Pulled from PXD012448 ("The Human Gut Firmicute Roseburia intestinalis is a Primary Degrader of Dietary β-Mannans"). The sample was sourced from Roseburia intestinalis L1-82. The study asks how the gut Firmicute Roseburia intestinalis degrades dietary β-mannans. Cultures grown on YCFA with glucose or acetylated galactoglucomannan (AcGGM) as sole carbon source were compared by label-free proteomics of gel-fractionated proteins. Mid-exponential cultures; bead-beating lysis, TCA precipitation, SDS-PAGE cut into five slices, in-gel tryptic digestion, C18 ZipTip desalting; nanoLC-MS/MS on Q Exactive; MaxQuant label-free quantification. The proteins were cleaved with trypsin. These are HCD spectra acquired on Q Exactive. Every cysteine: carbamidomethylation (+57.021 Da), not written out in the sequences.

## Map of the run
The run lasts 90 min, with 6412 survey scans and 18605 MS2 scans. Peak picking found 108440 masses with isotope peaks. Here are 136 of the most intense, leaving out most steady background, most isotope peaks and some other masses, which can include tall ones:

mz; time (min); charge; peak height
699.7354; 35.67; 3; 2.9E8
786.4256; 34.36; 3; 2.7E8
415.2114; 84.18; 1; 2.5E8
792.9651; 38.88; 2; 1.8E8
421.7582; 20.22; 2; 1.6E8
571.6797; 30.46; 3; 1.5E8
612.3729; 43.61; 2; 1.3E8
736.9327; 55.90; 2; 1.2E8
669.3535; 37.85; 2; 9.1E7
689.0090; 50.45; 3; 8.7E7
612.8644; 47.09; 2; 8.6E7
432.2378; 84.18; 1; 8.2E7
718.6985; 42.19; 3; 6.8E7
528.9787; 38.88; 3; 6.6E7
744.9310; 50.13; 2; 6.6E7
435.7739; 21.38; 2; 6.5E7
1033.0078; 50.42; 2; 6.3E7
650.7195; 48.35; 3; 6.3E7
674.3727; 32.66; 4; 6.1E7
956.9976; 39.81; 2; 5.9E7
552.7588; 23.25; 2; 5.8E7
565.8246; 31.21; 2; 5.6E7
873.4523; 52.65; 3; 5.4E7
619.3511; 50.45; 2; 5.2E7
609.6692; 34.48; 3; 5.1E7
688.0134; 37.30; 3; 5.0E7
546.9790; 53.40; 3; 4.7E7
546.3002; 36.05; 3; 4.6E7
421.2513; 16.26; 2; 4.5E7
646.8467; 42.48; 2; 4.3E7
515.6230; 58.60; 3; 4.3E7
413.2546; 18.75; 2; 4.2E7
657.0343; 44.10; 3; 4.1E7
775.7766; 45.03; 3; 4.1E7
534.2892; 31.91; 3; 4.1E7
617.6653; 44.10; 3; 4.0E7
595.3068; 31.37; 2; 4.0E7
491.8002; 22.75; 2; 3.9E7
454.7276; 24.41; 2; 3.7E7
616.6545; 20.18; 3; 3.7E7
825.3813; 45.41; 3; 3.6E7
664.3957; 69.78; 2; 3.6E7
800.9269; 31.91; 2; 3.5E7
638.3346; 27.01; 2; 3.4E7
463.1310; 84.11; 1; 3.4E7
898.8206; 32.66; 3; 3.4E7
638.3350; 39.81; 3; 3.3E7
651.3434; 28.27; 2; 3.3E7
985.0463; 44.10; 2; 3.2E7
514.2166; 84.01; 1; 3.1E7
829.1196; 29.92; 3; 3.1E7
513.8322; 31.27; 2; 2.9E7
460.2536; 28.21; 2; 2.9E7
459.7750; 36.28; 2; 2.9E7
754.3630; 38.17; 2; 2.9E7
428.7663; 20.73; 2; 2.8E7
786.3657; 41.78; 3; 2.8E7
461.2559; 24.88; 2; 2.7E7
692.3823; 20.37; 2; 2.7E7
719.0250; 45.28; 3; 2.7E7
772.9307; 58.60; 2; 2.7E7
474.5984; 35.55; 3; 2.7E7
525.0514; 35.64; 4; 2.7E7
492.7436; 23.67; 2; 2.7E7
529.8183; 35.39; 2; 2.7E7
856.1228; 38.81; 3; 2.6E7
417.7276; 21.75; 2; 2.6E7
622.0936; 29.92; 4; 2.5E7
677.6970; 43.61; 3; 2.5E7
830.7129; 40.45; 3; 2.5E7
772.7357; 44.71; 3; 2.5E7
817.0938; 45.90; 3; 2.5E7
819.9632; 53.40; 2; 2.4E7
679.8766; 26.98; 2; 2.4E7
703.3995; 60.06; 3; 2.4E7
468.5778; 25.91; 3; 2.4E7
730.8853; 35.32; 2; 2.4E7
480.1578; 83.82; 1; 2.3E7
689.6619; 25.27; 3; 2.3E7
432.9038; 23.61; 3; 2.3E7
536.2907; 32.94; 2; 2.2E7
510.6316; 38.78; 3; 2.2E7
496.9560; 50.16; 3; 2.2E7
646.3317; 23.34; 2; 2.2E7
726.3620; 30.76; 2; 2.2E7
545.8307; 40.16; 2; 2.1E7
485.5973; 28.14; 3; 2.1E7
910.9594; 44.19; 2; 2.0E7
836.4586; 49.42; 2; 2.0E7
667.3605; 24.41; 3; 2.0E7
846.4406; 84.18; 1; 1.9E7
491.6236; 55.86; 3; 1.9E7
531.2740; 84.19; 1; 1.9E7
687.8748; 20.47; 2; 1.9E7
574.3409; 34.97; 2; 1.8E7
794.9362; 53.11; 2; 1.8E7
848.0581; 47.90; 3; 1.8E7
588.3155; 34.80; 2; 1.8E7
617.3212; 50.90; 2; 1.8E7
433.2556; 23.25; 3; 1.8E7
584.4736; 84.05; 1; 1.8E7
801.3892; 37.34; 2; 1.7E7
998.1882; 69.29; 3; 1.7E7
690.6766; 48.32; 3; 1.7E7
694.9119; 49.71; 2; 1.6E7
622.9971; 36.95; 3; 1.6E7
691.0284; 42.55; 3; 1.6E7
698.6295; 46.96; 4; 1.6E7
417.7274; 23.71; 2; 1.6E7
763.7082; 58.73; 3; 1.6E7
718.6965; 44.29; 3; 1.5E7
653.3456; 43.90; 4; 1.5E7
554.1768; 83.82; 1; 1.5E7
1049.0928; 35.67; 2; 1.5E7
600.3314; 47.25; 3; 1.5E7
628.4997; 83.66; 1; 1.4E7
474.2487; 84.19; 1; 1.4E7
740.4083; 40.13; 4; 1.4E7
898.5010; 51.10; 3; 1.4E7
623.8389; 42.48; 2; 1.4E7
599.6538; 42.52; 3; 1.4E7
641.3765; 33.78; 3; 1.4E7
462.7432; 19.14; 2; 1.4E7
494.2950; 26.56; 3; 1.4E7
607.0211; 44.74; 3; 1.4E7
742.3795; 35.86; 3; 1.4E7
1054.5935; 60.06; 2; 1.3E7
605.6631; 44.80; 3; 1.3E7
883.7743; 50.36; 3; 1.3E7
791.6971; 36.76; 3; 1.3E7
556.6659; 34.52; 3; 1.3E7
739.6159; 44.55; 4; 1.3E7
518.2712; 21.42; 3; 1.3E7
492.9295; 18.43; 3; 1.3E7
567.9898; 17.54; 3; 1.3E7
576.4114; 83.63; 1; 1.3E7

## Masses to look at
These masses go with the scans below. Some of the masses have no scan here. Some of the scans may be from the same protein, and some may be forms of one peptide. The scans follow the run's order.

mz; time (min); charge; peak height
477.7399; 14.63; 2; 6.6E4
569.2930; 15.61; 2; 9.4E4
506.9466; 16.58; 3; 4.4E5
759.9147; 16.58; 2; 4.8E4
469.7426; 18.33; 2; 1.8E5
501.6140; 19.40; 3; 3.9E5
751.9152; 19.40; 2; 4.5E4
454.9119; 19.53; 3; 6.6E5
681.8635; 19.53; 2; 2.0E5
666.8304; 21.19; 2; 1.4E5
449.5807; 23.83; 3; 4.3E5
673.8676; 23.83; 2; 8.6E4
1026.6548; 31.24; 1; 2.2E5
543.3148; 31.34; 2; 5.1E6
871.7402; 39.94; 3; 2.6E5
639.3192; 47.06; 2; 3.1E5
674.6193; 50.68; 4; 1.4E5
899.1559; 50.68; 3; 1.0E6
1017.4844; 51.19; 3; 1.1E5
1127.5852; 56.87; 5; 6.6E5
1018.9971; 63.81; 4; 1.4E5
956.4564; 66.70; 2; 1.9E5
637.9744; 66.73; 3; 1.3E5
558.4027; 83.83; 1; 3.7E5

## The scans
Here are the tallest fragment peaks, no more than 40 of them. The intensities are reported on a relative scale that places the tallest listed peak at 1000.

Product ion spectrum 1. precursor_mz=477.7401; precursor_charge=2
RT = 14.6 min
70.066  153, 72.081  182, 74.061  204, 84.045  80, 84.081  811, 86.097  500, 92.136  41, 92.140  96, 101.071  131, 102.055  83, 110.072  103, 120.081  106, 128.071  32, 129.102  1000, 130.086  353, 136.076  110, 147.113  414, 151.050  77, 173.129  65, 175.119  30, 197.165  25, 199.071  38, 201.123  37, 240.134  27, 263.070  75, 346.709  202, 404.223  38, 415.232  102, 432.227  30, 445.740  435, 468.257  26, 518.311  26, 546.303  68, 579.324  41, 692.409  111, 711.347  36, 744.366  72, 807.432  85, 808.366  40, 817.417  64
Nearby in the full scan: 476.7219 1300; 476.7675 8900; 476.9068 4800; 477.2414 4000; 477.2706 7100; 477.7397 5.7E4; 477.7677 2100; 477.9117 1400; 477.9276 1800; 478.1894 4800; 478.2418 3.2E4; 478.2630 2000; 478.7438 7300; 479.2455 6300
Matched peaks: imm(E-H2O) at 84.045, imm(K-NH3) at 84.081, imm(L/I) at 86.097, imm(E) at 102.055, imm(F) at 120.081, y1-H2O at 129.102, y1-NH3 at 130.086, y1 at 147.113, b2-CH4SO at 199.071, b2 at 263.070, y5^2+ at 346.709, y6^2+ at 404.223, prec-CH4SO^2+ at 445.740, b4-CH4SO at 468.257, internal IRFE at 546.303, y4 at 579.324, y5 at 692.409, b6-CH4SO at 744.366, y6 at 807.432, b6 at 808.366
Candidate sequences:
- M[Oxidation]DIRFEK (0.95)
Protein: branched-chain-amino-acid transaminase (ilvE, C7GDU3)

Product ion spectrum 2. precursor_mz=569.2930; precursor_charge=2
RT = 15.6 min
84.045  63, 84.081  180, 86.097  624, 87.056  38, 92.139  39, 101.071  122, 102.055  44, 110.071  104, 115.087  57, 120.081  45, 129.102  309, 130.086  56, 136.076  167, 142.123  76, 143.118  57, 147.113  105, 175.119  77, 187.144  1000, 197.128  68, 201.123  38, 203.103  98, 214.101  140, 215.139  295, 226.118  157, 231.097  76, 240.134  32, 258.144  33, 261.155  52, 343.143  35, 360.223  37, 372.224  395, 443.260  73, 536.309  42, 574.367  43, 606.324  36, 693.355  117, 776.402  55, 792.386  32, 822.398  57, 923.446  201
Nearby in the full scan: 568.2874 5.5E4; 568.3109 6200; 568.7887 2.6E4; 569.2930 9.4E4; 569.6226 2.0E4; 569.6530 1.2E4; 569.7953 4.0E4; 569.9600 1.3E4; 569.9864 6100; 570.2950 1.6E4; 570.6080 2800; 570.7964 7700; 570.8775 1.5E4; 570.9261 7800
Matched peaks: imm(E-H2O) at 84.045, imm(K-NH3) at 84.081, imm(L/I) at 86.097, imm(Q) at 101.071, imm(E) at 102.055, y1-H2O at 129.102, y1-NH3 at 130.086, imm(Y) at 136.076, y1 at 147.113, a2 at 187.144, b2-H2O at 197.128, internal TE-CO at 203.103, b2 at 215.139, internal PQ at 226.118, internal TE at 231.097, y2-NH3 at 258.144, y3 at 372.224, y4 at 443.260, y5 at 606.324, y6 at 693.355, y7 at 822.398, y8 at 923.446
Candidate sequences:
- TLTESYAPQK (0.99)
Protein: Uncharacterized protein (RIL182_01314, C7GCS0)

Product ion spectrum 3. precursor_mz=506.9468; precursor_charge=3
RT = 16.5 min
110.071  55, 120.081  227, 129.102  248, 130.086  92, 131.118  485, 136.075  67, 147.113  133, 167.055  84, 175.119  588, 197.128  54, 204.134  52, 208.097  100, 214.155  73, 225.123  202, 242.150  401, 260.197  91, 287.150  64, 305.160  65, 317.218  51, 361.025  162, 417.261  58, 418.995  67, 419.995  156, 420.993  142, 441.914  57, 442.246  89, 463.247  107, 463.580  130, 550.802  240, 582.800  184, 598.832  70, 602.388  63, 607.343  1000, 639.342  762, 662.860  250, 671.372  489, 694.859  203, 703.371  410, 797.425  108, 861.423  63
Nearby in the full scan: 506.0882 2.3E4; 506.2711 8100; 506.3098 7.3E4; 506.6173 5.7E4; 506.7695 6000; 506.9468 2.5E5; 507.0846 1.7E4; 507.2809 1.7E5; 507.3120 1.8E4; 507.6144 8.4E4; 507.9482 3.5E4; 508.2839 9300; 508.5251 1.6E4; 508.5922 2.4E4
Matched peaks: imm(F) at 120.081, y1 at 175.119, a2 at 214.155, b2-NH3 at 225.123, b2 at 242.150, internal LFR at 417.261, y9-CH4SO^2+ at 550.802, y9^2+ at 582.800, y10-CH4SO^2+ at 607.343, y10^2+ at 639.342, y11-CH4SO^2+ at 671.372, y11-NH3^2+ at 694.859, y11^2+ at 703.371, y7-CH4SO at 797.425, y7 at 861.423
Candidate sequences:
- IQLFRPEM[Oxidation]NAKR (0.90)
Protein: branched-chain-amino-acid transaminase (ilvE, C7GDU3)

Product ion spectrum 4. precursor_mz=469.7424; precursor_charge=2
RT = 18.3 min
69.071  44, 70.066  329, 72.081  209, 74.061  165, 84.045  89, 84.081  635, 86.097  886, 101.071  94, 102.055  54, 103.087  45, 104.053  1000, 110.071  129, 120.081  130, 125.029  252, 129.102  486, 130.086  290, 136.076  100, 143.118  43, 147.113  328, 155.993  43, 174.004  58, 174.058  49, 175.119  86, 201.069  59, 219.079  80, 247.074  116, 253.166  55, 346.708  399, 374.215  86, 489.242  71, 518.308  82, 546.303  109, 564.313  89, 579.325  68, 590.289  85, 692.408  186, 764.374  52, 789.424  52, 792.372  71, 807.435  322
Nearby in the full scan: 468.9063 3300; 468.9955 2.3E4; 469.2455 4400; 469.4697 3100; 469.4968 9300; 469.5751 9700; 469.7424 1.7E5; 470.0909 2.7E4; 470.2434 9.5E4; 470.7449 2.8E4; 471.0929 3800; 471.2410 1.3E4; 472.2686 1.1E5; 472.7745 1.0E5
Against scan 1, this peptide measures about 16.00 Da lighter. Recurring here: that scan's y1, y4, y5, y5^2+ and y6. Moved by the same mass: scan 1's b2 to 247.074, b6 to 792.372.
Matched peaks: imm(E-H2O) at 84.045, imm(K-NH3) at 84.081, imm(L/I) at 86.097, imm(E) at 102.055, imm(M) at 104.053, imm(F) at 120.081, y1-H2O at 129.102, y1-NH3 at 130.086, y1 at 147.113, a2 at 219.079, b2 at 247.074, y5^2+ at 346.708, internal IRFE at 546.303, y4 at 579.325, y5 at 692.408, a6 at 764.374, y6-H2O at 789.424, b6 at 792.372, y6 at 807.435
Candidate sequences:
- MDIRFEK (0.99)
Protein: branched-chain-amino-acid transaminase (ilvE, C7GDU3)

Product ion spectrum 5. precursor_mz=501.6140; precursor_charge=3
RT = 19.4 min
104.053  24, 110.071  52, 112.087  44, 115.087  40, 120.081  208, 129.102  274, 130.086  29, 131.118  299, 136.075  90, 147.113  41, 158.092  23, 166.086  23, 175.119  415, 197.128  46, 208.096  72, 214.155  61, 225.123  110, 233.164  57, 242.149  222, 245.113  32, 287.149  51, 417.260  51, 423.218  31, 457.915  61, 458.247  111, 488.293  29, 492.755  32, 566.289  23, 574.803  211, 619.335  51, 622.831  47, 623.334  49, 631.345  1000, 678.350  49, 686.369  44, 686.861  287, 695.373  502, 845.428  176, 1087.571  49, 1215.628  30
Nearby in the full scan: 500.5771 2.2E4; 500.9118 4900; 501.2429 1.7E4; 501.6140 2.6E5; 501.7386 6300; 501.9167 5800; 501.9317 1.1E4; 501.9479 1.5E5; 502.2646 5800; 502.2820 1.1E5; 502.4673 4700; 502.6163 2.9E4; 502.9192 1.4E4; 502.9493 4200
Relative to scan 3, the neutral mass is about 16.00 Da lighter. Recurring here: scan 3's b2 and y1. Moved by the same mass, divided by the ion's charge: that scan's y7 to 845.428, y9^2+ to 574.803, y10^2+ to 631.345, y11^2+ to 695.373.
Matched peaks: imm(M) at 104.053, imm(R-NH3) at 112.087, imm(F) at 120.081, y1-NH3 at 158.092, y1 at 175.119, a2 at 214.155, b2-NH3 at 225.123, b2 at 242.149, internal LFR at 417.260, y7^2+ at 423.218, y4 at 488.293, y8-NH3^2+ at 492.755, y9-NH3^2+ at 566.289, y9^2+ at 574.803, y5 at 619.335, y10-NH3^2+ at 622.831, y10-NH3^2+ M+1 at 623.334, y10^2+ at 631.345, y11-H2O^2+ at 686.369, y11-NH3^2+ at 686.861, y11^2+ at 695.373, y7 at 845.428
Candidate sequences:
- IQLFRPEMNAKR (0.99)
Protein: branched-chain-amino-acid transaminase (ilvE, C7GDU3)

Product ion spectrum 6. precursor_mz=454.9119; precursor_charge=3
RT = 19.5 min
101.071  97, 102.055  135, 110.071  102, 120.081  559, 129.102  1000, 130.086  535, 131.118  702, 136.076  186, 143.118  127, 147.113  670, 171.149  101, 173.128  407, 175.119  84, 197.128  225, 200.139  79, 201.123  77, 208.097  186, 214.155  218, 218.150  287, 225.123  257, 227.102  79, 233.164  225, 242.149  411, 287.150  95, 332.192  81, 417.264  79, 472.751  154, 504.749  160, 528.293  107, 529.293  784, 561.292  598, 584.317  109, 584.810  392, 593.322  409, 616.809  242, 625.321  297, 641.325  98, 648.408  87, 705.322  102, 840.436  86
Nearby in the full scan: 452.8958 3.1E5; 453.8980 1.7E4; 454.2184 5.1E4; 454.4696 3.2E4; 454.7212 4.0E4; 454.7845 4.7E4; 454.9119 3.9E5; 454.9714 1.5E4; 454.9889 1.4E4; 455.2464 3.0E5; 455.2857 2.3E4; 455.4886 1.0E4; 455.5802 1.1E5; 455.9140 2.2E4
Relative to scan 3, the neutral mass is about 156.10 Da lighter. The peaks in common include scan 3's b2. Shifted by that mass, divided by the ion's charge: that scan's y7 to 705.322 (y6 here), y9^2+ to 504.749 (y8^2+ here), y10^2+ to 561.292 (y9^2+ here), y11^2+ to 625.321 (y10^2+ here).
Matched peaks: imm(Q) at 101.071, imm(E) at 102.055, imm(F) at 120.081, y1-H2O at 129.102, y1-NH3 at 130.086, y1 at 147.113, y2-H2O at 200.139, y2-NH3 at 201.123, a2 at 214.155, y2 at 218.150, b2-NH3 at 225.123, internal PE at 227.102, b2 at 242.149, y3 at 332.192, y8-CH4SO^2+ at 472.751, y8^2+ at 504.749, y9-CH4SO^2+ at 529.293, y9^2+ at 561.292, y10-CH4SO^2+ at 593.322, y10-NH3^2+ at 616.809, y10^2+ at 625.321, y6-CH4SO at 641.325, y6 at 705.322
Candidate sequences:
- IQLFRPEM[Oxidation]NAK (0.99)
Protein: branched-chain-amino-acid transaminase (ilvE, C7GDU3)

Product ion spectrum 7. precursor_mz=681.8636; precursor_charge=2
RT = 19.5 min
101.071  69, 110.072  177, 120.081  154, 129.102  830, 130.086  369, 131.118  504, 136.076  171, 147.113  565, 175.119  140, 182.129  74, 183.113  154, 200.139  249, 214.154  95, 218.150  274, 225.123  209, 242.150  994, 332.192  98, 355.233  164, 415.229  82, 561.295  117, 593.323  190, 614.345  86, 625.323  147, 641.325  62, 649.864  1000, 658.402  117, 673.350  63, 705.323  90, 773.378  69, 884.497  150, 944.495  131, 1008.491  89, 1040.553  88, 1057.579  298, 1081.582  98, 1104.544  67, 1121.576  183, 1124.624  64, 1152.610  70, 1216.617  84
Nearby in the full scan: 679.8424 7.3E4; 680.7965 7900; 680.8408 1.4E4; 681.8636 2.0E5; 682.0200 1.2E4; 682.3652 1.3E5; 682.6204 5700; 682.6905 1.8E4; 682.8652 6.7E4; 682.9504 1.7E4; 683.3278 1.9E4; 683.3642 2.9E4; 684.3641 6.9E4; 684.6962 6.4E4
Same neutral mass as scan 6, in a different charge state and at about the same time. Shared peaks include that scan's b2, y1, y2, y3, y6, y9^2+ and y10^2+.
Matched peaks: imm(Q) at 101.071, imm(F) at 120.081, y1-H2O at 129.102, y1-NH3 at 130.086, y1 at 147.113, y2-H2O at 200.139, a2 at 214.154, y2 at 218.150, b2-NH3 at 225.123, b2 at 242.150, y3 at 332.192, b3 at 355.233, y4-CH4SO at 415.229, y9^2+ at 561.295, y10-CH4SO^2+ at 593.323, y10^2+ at 625.323, y6-CH4SO at 641.325, prec-CH4SO^2+ at 649.864, b5 at 658.402, prec-NH3^2+ at 673.350, y6 at 705.323, b7 at 884.497, y8-CH4SO at 944.495, y8 at 1008.491, y9-CH4SO at 1057.579, b9-CH4SO at 1081.582, y9-NH3 at 1104.544, y9 at 1121.576, b10-CH4SO at 1152.610, b10 at 1216.617
Candidate sequences:
- IQLFRPEM[Oxidation]NAK (0.99)
Protein: branched-chain-amino-acid transaminase (ilvE, C7GDU3)

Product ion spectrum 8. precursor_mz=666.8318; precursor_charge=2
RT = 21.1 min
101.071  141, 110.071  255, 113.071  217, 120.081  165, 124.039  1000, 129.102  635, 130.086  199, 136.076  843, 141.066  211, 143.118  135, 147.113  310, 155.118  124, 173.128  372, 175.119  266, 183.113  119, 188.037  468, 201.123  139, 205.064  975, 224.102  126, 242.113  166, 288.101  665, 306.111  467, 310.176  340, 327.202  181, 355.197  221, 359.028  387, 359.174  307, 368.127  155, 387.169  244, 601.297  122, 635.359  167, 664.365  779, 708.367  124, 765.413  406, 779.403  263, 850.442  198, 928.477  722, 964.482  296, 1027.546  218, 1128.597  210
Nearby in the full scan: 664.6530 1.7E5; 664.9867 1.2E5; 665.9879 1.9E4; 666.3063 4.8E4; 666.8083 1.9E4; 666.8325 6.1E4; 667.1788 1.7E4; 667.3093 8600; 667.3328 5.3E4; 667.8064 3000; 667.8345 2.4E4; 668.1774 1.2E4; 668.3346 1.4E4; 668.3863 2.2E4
Matched peaks: y1-H2O at 129.102, y1-NH3 at 130.086, imm(Y) at 136.076, b2-CH4SO at 141.066, y1 at 147.113, internal TV-CO at 173.128, internal TV-H2O at 183.113, internal TV at 201.123, b2 at 205.064, b3-CH4SO at 242.113, b3-H2O at 288.101, b3 at 306.111, y2 at 310.176, internal PTGV at 355.197, b4-H2O at 387.169, y6 at 664.365, y7 at 765.413, y8 at 928.477, y9 at 1027.546, y10 at 1128.597
Candidate sequences:
- GM[Oxidation]TVYTPTGVYK (0.99)
Protein: Uncharacterized protein (RIL182_01314, C7GCS0)

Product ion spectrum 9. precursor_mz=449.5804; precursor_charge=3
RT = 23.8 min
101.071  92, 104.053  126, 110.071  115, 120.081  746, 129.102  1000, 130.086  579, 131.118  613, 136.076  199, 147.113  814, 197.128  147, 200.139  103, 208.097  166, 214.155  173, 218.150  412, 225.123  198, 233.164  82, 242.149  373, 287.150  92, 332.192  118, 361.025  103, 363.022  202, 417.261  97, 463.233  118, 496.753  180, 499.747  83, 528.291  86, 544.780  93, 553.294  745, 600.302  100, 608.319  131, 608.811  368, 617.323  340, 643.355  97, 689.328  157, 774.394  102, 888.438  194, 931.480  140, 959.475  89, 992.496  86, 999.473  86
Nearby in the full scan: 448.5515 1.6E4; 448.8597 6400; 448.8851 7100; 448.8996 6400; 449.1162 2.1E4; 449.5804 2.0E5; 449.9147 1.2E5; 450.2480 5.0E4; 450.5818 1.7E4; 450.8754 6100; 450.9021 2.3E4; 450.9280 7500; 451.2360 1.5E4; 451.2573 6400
Compared with scan 7, this peptide measures about 15.99 Da lighter. Recurring here: scan 7's b2, y1, y2 and y3. Shifted by that mass, divided by the ion's charge: that scan's y6 to 689.328, y8 to 992.496, y9^2+ to 553.294, y10^2+ to 617.323.
Matched peaks: imm(Q) at 101.071, imm(M) at 104.053, imm(F) at 120.081, y1-H2O at 129.102, y1-NH3 at 130.086, y1 at 147.113, y2-H2O at 200.139, a2 at 214.155, y2 at 218.150, b2-NH3 at 225.123, b2 at 242.149, y3 at 332.192, internal LFR at 417.261, y4 at 463.233, y8^2+ at 496.753, y9-NH3^2+ at 544.780, y9^2+ at 553.294, y10-H2O^2+ at 608.319, y10-NH3^2+ at 608.811, y10^2+ at 617.323, y6 at 689.328, y8 at 992.496
Candidate sequences:
- IQLFRPEMNAK (0.99)
Protein: branched-chain-amino-acid transaminase (ilvE, C7GDU3)

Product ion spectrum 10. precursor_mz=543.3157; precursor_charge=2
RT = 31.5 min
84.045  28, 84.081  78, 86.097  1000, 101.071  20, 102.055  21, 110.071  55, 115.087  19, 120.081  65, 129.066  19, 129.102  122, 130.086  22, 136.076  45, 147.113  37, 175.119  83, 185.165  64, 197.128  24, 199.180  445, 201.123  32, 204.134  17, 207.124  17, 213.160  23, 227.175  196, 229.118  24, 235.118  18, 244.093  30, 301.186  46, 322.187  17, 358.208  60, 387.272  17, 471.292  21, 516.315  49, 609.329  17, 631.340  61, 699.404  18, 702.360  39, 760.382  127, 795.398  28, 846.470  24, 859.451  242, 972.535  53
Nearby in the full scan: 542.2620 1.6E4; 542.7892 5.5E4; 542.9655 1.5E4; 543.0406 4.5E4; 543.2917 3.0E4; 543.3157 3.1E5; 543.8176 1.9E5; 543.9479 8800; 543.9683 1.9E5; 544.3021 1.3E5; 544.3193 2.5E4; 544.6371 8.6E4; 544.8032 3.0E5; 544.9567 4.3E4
Matched peaks: imm(E-H2O) at 84.045, imm(L/I) at 86.097, imm(E) at 102.055, y1 at 175.119, internal LV-CO at 185.165, a2 at 199.180, internal VE-CO at 201.123, internal LV at 213.160, b2 at 227.175, internal VE at 229.118, y3 at 387.272, y4 at 516.315, y5 at 631.340, y6 at 760.382, y7 at 859.451, y8 at 972.535
Candidate sequences:
- ILVEDELVR (0.99)
Protein: branched-chain-amino-acid transaminase (ilvE, C7GDU3)
Likely co-fragmented peptide: LIADGADKFVEIGPGK (3+), giving y1 at 147.113, y2 at 204.134, y3 at 301.186, y4 at 358.208, y5 at 471.292, y7 at 699.404, y8 at 846.470

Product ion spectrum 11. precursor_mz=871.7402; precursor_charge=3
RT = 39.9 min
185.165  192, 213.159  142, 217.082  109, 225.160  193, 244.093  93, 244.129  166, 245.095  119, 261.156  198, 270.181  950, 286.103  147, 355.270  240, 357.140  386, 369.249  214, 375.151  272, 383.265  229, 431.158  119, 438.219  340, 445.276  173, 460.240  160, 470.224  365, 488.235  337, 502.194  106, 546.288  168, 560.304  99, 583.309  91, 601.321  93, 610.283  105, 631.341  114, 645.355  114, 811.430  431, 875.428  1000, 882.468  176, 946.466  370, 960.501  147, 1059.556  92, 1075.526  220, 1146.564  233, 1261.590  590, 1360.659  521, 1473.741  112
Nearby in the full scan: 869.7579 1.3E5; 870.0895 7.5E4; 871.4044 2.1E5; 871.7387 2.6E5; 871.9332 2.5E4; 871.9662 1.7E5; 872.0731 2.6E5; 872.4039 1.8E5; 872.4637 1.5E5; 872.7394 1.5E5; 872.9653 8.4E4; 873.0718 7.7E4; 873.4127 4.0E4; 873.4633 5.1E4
Matched peaks: no ion series assigned
Candidate sequences: no peptide assigned
Several fragments fit a peptide of similar m/z: ASDTIISAASCTTNCLAPM[Oxidation]ADALNK (3+), giving y2 at 261.156, b4 at 375.151, y4 at 445.276, b5 at 488.235, y5 at 560.304, b6 at 601.321, y6 at 631.341, y8 at 875.428, y9 at 946.466, y10 at 1059.556

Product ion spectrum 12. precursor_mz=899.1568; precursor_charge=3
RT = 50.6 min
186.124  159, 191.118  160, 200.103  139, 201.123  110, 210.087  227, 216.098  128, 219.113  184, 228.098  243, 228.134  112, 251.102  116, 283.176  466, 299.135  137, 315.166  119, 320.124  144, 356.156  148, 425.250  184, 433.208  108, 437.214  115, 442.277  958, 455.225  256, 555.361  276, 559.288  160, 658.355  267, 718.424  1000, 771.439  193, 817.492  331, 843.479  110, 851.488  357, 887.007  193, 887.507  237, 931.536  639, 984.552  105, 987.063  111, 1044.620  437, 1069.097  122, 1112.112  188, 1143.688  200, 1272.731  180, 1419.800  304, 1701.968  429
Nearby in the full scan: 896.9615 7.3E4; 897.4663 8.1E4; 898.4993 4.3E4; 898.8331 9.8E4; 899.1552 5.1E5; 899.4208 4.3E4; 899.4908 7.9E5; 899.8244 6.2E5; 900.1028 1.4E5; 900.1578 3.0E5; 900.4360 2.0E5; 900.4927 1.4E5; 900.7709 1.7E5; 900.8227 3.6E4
Matched peaks: internal GK at 186.124, internal SI at 201.123, internal SAG at 216.098, b3-H2O at 228.098, internal LN at 228.134, internal SY at 251.102, internal PGK at 283.176, b4-H2O at 299.135, internal SAGV at 315.166, b5-H2O at 356.156, y4-NH3 at 425.250, y4 at 442.277, b6-H2O at 455.225, y5 at 555.361, internal PGKFE at 559.288, internal PGKFEV at 658.355, y6 at 718.424, y7 at 817.492, y15^2+ at 851.488, y16^2+ at 887.007, y16^2+ M+1 at 887.507, y8 at 931.536, y18^2+ at 987.063, y9 at 1044.620, y20^2+ at 1112.112, y10 at 1143.688, y11 at 1272.731, y12 at 1419.800, y15 at 1701.968
Candidate sequences:
- GTSAGVSYSIAPGKFEVLNVYIPAVR (0.99)
Protein: Uncharacterized protein (RIL182_01314, C7GCS0)

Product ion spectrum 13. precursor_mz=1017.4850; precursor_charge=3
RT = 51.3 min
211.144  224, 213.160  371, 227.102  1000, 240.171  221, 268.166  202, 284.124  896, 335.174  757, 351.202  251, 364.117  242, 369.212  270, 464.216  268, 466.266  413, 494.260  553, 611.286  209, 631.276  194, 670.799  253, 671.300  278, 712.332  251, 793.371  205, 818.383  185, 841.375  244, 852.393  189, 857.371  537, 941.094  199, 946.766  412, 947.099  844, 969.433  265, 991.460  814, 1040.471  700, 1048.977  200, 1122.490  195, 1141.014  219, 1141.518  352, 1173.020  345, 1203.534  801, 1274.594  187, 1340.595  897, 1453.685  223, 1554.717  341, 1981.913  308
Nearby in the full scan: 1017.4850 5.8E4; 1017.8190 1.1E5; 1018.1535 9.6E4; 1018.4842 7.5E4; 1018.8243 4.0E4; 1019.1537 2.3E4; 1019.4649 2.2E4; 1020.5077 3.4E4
Matched peaks: internal PI at 211.144, b2 at 213.160, internal PE at 227.102, internal GPI at 268.166, internal PEG at 284.124, y3 at 335.174, internal TM[Oxidation]D at 364.117, internal GPIT at 369.212, y4 at 464.216, internal PEGPI at 494.260, y5 at 611.286, y11^2+ at 670.799, y11^2+ M+1 at 671.300, y6 at 712.332, y7 at 841.375, y25^3+ at 946.766, y25^3+ M+1 at 947.099, y8 at 969.433, y17^2+ at 991.460, y9 at 1040.471, y18^2+ at 1048.977, y19^2+ at 1122.490, y20-CH4SO^2+ at 1141.014, y20-CH4SO^2+ M+1 at 1141.518, y20^2+ at 1173.020, y10 at 1203.534, y11 at 1340.595, y12 at 1453.685, y13 at 1554.717, y17 at 1981.913
Candidate sequences:
- IVPEGPITM[Oxidation]DPACVTLHYAQETFEGMK (0.99)
Protein: branched-chain-amino-acid transaminase (ilvE, C7GDU3)

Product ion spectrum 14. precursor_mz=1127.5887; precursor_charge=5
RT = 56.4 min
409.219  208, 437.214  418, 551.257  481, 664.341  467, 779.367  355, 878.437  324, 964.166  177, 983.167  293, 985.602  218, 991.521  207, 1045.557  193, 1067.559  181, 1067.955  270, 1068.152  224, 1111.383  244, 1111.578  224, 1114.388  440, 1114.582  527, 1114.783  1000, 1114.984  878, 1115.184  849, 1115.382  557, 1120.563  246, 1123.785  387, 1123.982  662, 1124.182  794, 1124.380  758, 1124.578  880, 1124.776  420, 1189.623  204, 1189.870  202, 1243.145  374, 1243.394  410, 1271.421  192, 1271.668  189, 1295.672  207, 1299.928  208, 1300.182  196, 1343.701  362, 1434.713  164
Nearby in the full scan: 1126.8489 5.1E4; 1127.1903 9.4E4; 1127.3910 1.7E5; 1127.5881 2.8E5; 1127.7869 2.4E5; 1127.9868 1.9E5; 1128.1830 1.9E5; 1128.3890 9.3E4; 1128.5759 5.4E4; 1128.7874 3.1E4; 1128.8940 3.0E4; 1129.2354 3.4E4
Matched peaks: no ion series assigned
Candidate sequences: unknown

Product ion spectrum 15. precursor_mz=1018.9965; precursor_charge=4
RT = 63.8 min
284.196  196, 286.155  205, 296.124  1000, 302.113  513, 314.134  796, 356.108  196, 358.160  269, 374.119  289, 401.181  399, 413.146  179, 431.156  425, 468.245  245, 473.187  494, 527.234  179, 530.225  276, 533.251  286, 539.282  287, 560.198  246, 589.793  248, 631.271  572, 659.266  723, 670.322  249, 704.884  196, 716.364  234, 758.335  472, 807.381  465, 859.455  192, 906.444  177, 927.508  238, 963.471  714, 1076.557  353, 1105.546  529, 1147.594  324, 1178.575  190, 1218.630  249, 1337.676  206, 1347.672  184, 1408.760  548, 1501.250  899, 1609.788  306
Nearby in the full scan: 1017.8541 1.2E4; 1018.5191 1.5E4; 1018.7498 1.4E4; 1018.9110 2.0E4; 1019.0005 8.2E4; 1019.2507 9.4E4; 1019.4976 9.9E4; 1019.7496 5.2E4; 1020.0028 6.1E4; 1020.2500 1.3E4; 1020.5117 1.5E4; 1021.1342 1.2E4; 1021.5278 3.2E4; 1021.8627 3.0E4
Matched peaks: internal WV at 286.155, internal PSE-H2O at 296.124, internal DW at 302.113, internal PSE at 314.134, internal EED-H2O at 356.108, b3 at 358.160, internal EED at 374.119, internal DWV at 401.181, internal EDW-H2O at 413.146, internal EDW at 431.156, y4 at 468.245, b4 at 473.187, internal EDWV at 530.225, y5 at 539.282, internal EEDW at 560.198, a5 at 631.271, b5 at 659.266, y6 at 670.322, b6 at 758.335, y7 at 807.381, y8 at 906.444, y9 at 963.471, y10 at 1076.557, y30^3+ at 1105.546, y11 at 1147.594, y12 at 1218.630, y24^2+ at 1337.676, y13 at 1347.672, y27^2+ at 1501.250
Candidate sequences:
- VEEDWVPSEPETSLYIRPFMFATEAALGVHMASAYK selected as M+1 (0.90)
Protein: branched-chain-amino-acid transaminase (ilvE, C7GDU3)

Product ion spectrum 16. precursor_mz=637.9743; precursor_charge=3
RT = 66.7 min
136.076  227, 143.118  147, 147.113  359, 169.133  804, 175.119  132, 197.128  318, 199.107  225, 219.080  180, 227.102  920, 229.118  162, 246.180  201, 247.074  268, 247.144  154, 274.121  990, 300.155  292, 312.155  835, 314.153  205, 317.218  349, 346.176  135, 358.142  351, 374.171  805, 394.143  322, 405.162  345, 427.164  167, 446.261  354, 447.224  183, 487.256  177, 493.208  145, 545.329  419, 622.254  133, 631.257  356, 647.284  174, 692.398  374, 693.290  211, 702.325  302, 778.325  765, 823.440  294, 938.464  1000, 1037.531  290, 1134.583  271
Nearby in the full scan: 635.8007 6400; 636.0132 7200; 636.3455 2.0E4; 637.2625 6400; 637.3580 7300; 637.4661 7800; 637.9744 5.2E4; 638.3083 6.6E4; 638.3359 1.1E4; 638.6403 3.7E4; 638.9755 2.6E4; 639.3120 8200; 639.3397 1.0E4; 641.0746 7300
Matched peaks: y1 at 147.113, internal PV-CO at 169.133, internal PV at 197.128, internal PE-CO at 199.107, internal DM-CO at 219.080, internal PE at 227.102, internal VE at 229.118, y2 at 246.180, internal DM at 247.074, internal FV at 247.144, b2 at 274.121, internal VEA at 300.155, internal PVD at 312.155, y3 at 317.218, internal MPE at 358.142, internal PEF at 374.171, internal DMF at 394.143, b3 at 405.162, y4 at 446.261, internal FVEA at 447.224, internal VDMF at 493.208, y5 at 545.329, b5 at 631.257, y6 at 692.398, b6 at 778.325, y7 at 823.440, y8 at 938.464, y9 at 1037.531, y10 at 1134.583
Candidate sequences:
- LCMPEFPVDMFVEAVK (0.99)
Protein: branched-chain-amino-acid transaminase (ilvE, C7GDU3)

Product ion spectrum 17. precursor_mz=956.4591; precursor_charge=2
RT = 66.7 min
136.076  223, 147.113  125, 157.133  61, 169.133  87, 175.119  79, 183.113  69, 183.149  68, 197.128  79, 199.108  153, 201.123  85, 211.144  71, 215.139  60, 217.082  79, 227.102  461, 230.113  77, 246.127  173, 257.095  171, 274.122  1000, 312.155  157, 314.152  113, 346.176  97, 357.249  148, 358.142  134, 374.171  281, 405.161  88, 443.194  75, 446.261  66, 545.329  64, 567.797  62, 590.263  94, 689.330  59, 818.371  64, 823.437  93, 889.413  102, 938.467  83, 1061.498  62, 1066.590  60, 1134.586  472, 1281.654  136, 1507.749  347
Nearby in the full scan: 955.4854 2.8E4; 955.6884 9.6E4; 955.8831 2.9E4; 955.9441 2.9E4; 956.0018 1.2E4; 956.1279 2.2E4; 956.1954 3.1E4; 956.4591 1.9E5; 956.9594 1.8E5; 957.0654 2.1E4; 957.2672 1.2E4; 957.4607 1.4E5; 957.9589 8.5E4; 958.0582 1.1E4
Same neutral mass as scan 16, in a different charge state and at about the same time. Recurring here: scan 16's b2, b3, y1, y4, y5, y7, y8 and y10.
Matched peaks: y1 at 147.113, internal PV-CO at 169.133, internal PV at 197.128, internal PE-CO at 199.108, internal PE at 227.102, a2 at 246.127, b2 at 274.122, internal PVD at 312.155, internal MPE at 358.142, internal PEF at 374.171, b3 at 405.161, internal PVDM at 443.194, y4 at 446.261, y5 at 545.329, y10^2+ at 567.797, internal PVDMF at 590.263, internal PVDMFV at 689.330, y7 at 823.437, y8 at 938.467, y10 at 1134.586, y11 at 1281.654, y13 at 1507.749
Candidate sequences:
- LCMPEFPVDMFVEAVK (0.99)
Protein: branched-chain-amino-acid transaminase (ilvE, C7GDU3)

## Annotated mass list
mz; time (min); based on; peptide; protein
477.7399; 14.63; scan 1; M[Oxidation]DIRFEK; ilvE
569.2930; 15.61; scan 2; TLTESYAPQK; Uncharacterized protein (C7GCS0)
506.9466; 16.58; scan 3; IQLFRPEM[Oxidation]NAKR; ilvE
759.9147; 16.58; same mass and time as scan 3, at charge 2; IQLFRPEM[Oxidation]NAKR; ilvE
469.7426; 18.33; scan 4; MDIRFEK; ilvE
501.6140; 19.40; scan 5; IQLFRPEMNAKR; ilvE
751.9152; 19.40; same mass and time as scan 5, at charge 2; IQLFRPEMNAKR; ilvE
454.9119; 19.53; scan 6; IQLFRPEM[Oxidation]NAK; ilvE
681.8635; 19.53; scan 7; IQLFRPEM[Oxidation]NAK; ilvE
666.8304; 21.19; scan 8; GM[Oxidation]TVYTPTGVYK; Uncharacterized protein (C7GCS0)
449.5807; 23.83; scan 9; IQLFRPEMNAK; ilvE
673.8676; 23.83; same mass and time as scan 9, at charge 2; IQLFRPEMNAK; ilvE
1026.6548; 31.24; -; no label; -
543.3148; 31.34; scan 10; ILVEDELVR; ilvE
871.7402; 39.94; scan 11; no label; -
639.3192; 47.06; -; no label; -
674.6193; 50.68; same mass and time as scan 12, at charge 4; GTSAGVSYSIAPGKFEVLNVYIPAVR; Uncharacterized protein (C7GCS0)
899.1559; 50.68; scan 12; GTSAGVSYSIAPGKFEVLNVYIPAVR; Uncharacterized protein (C7GCS0)
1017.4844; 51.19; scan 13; IVPEGPITM[Oxidation]DPACVTLHYAQETFEGMK; ilvE
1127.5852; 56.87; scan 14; no label; -
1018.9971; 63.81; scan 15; VEEDWVPSEPETSLYIRPFMFATEAALGVHMASAYK selected as M+1; ilvE
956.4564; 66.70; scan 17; LCMPEFPVDMFVEAVK; ilvE
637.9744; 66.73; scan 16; LCMPEFPVDMFVEAVK; ilvE
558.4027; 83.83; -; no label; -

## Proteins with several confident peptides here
- Scans 1, 3, 4, 5, 6, 7, 9, 10, 13, 15, 16 and 17: 7 peptides of branched-chain-amino-acid transaminase (ilvE, C7GDU3). These scans cover residues 34-40, 79-105, 114-125, 133-148, 153-188 and 209-217 of its 387 residues.
- Scans 2, 8 and 12: 3 peptides of Uncharacterized protein (RIL182_01314, C7GCS0). These scans cover residues 124-149, 173-182 and 202-213 of its 215 residues.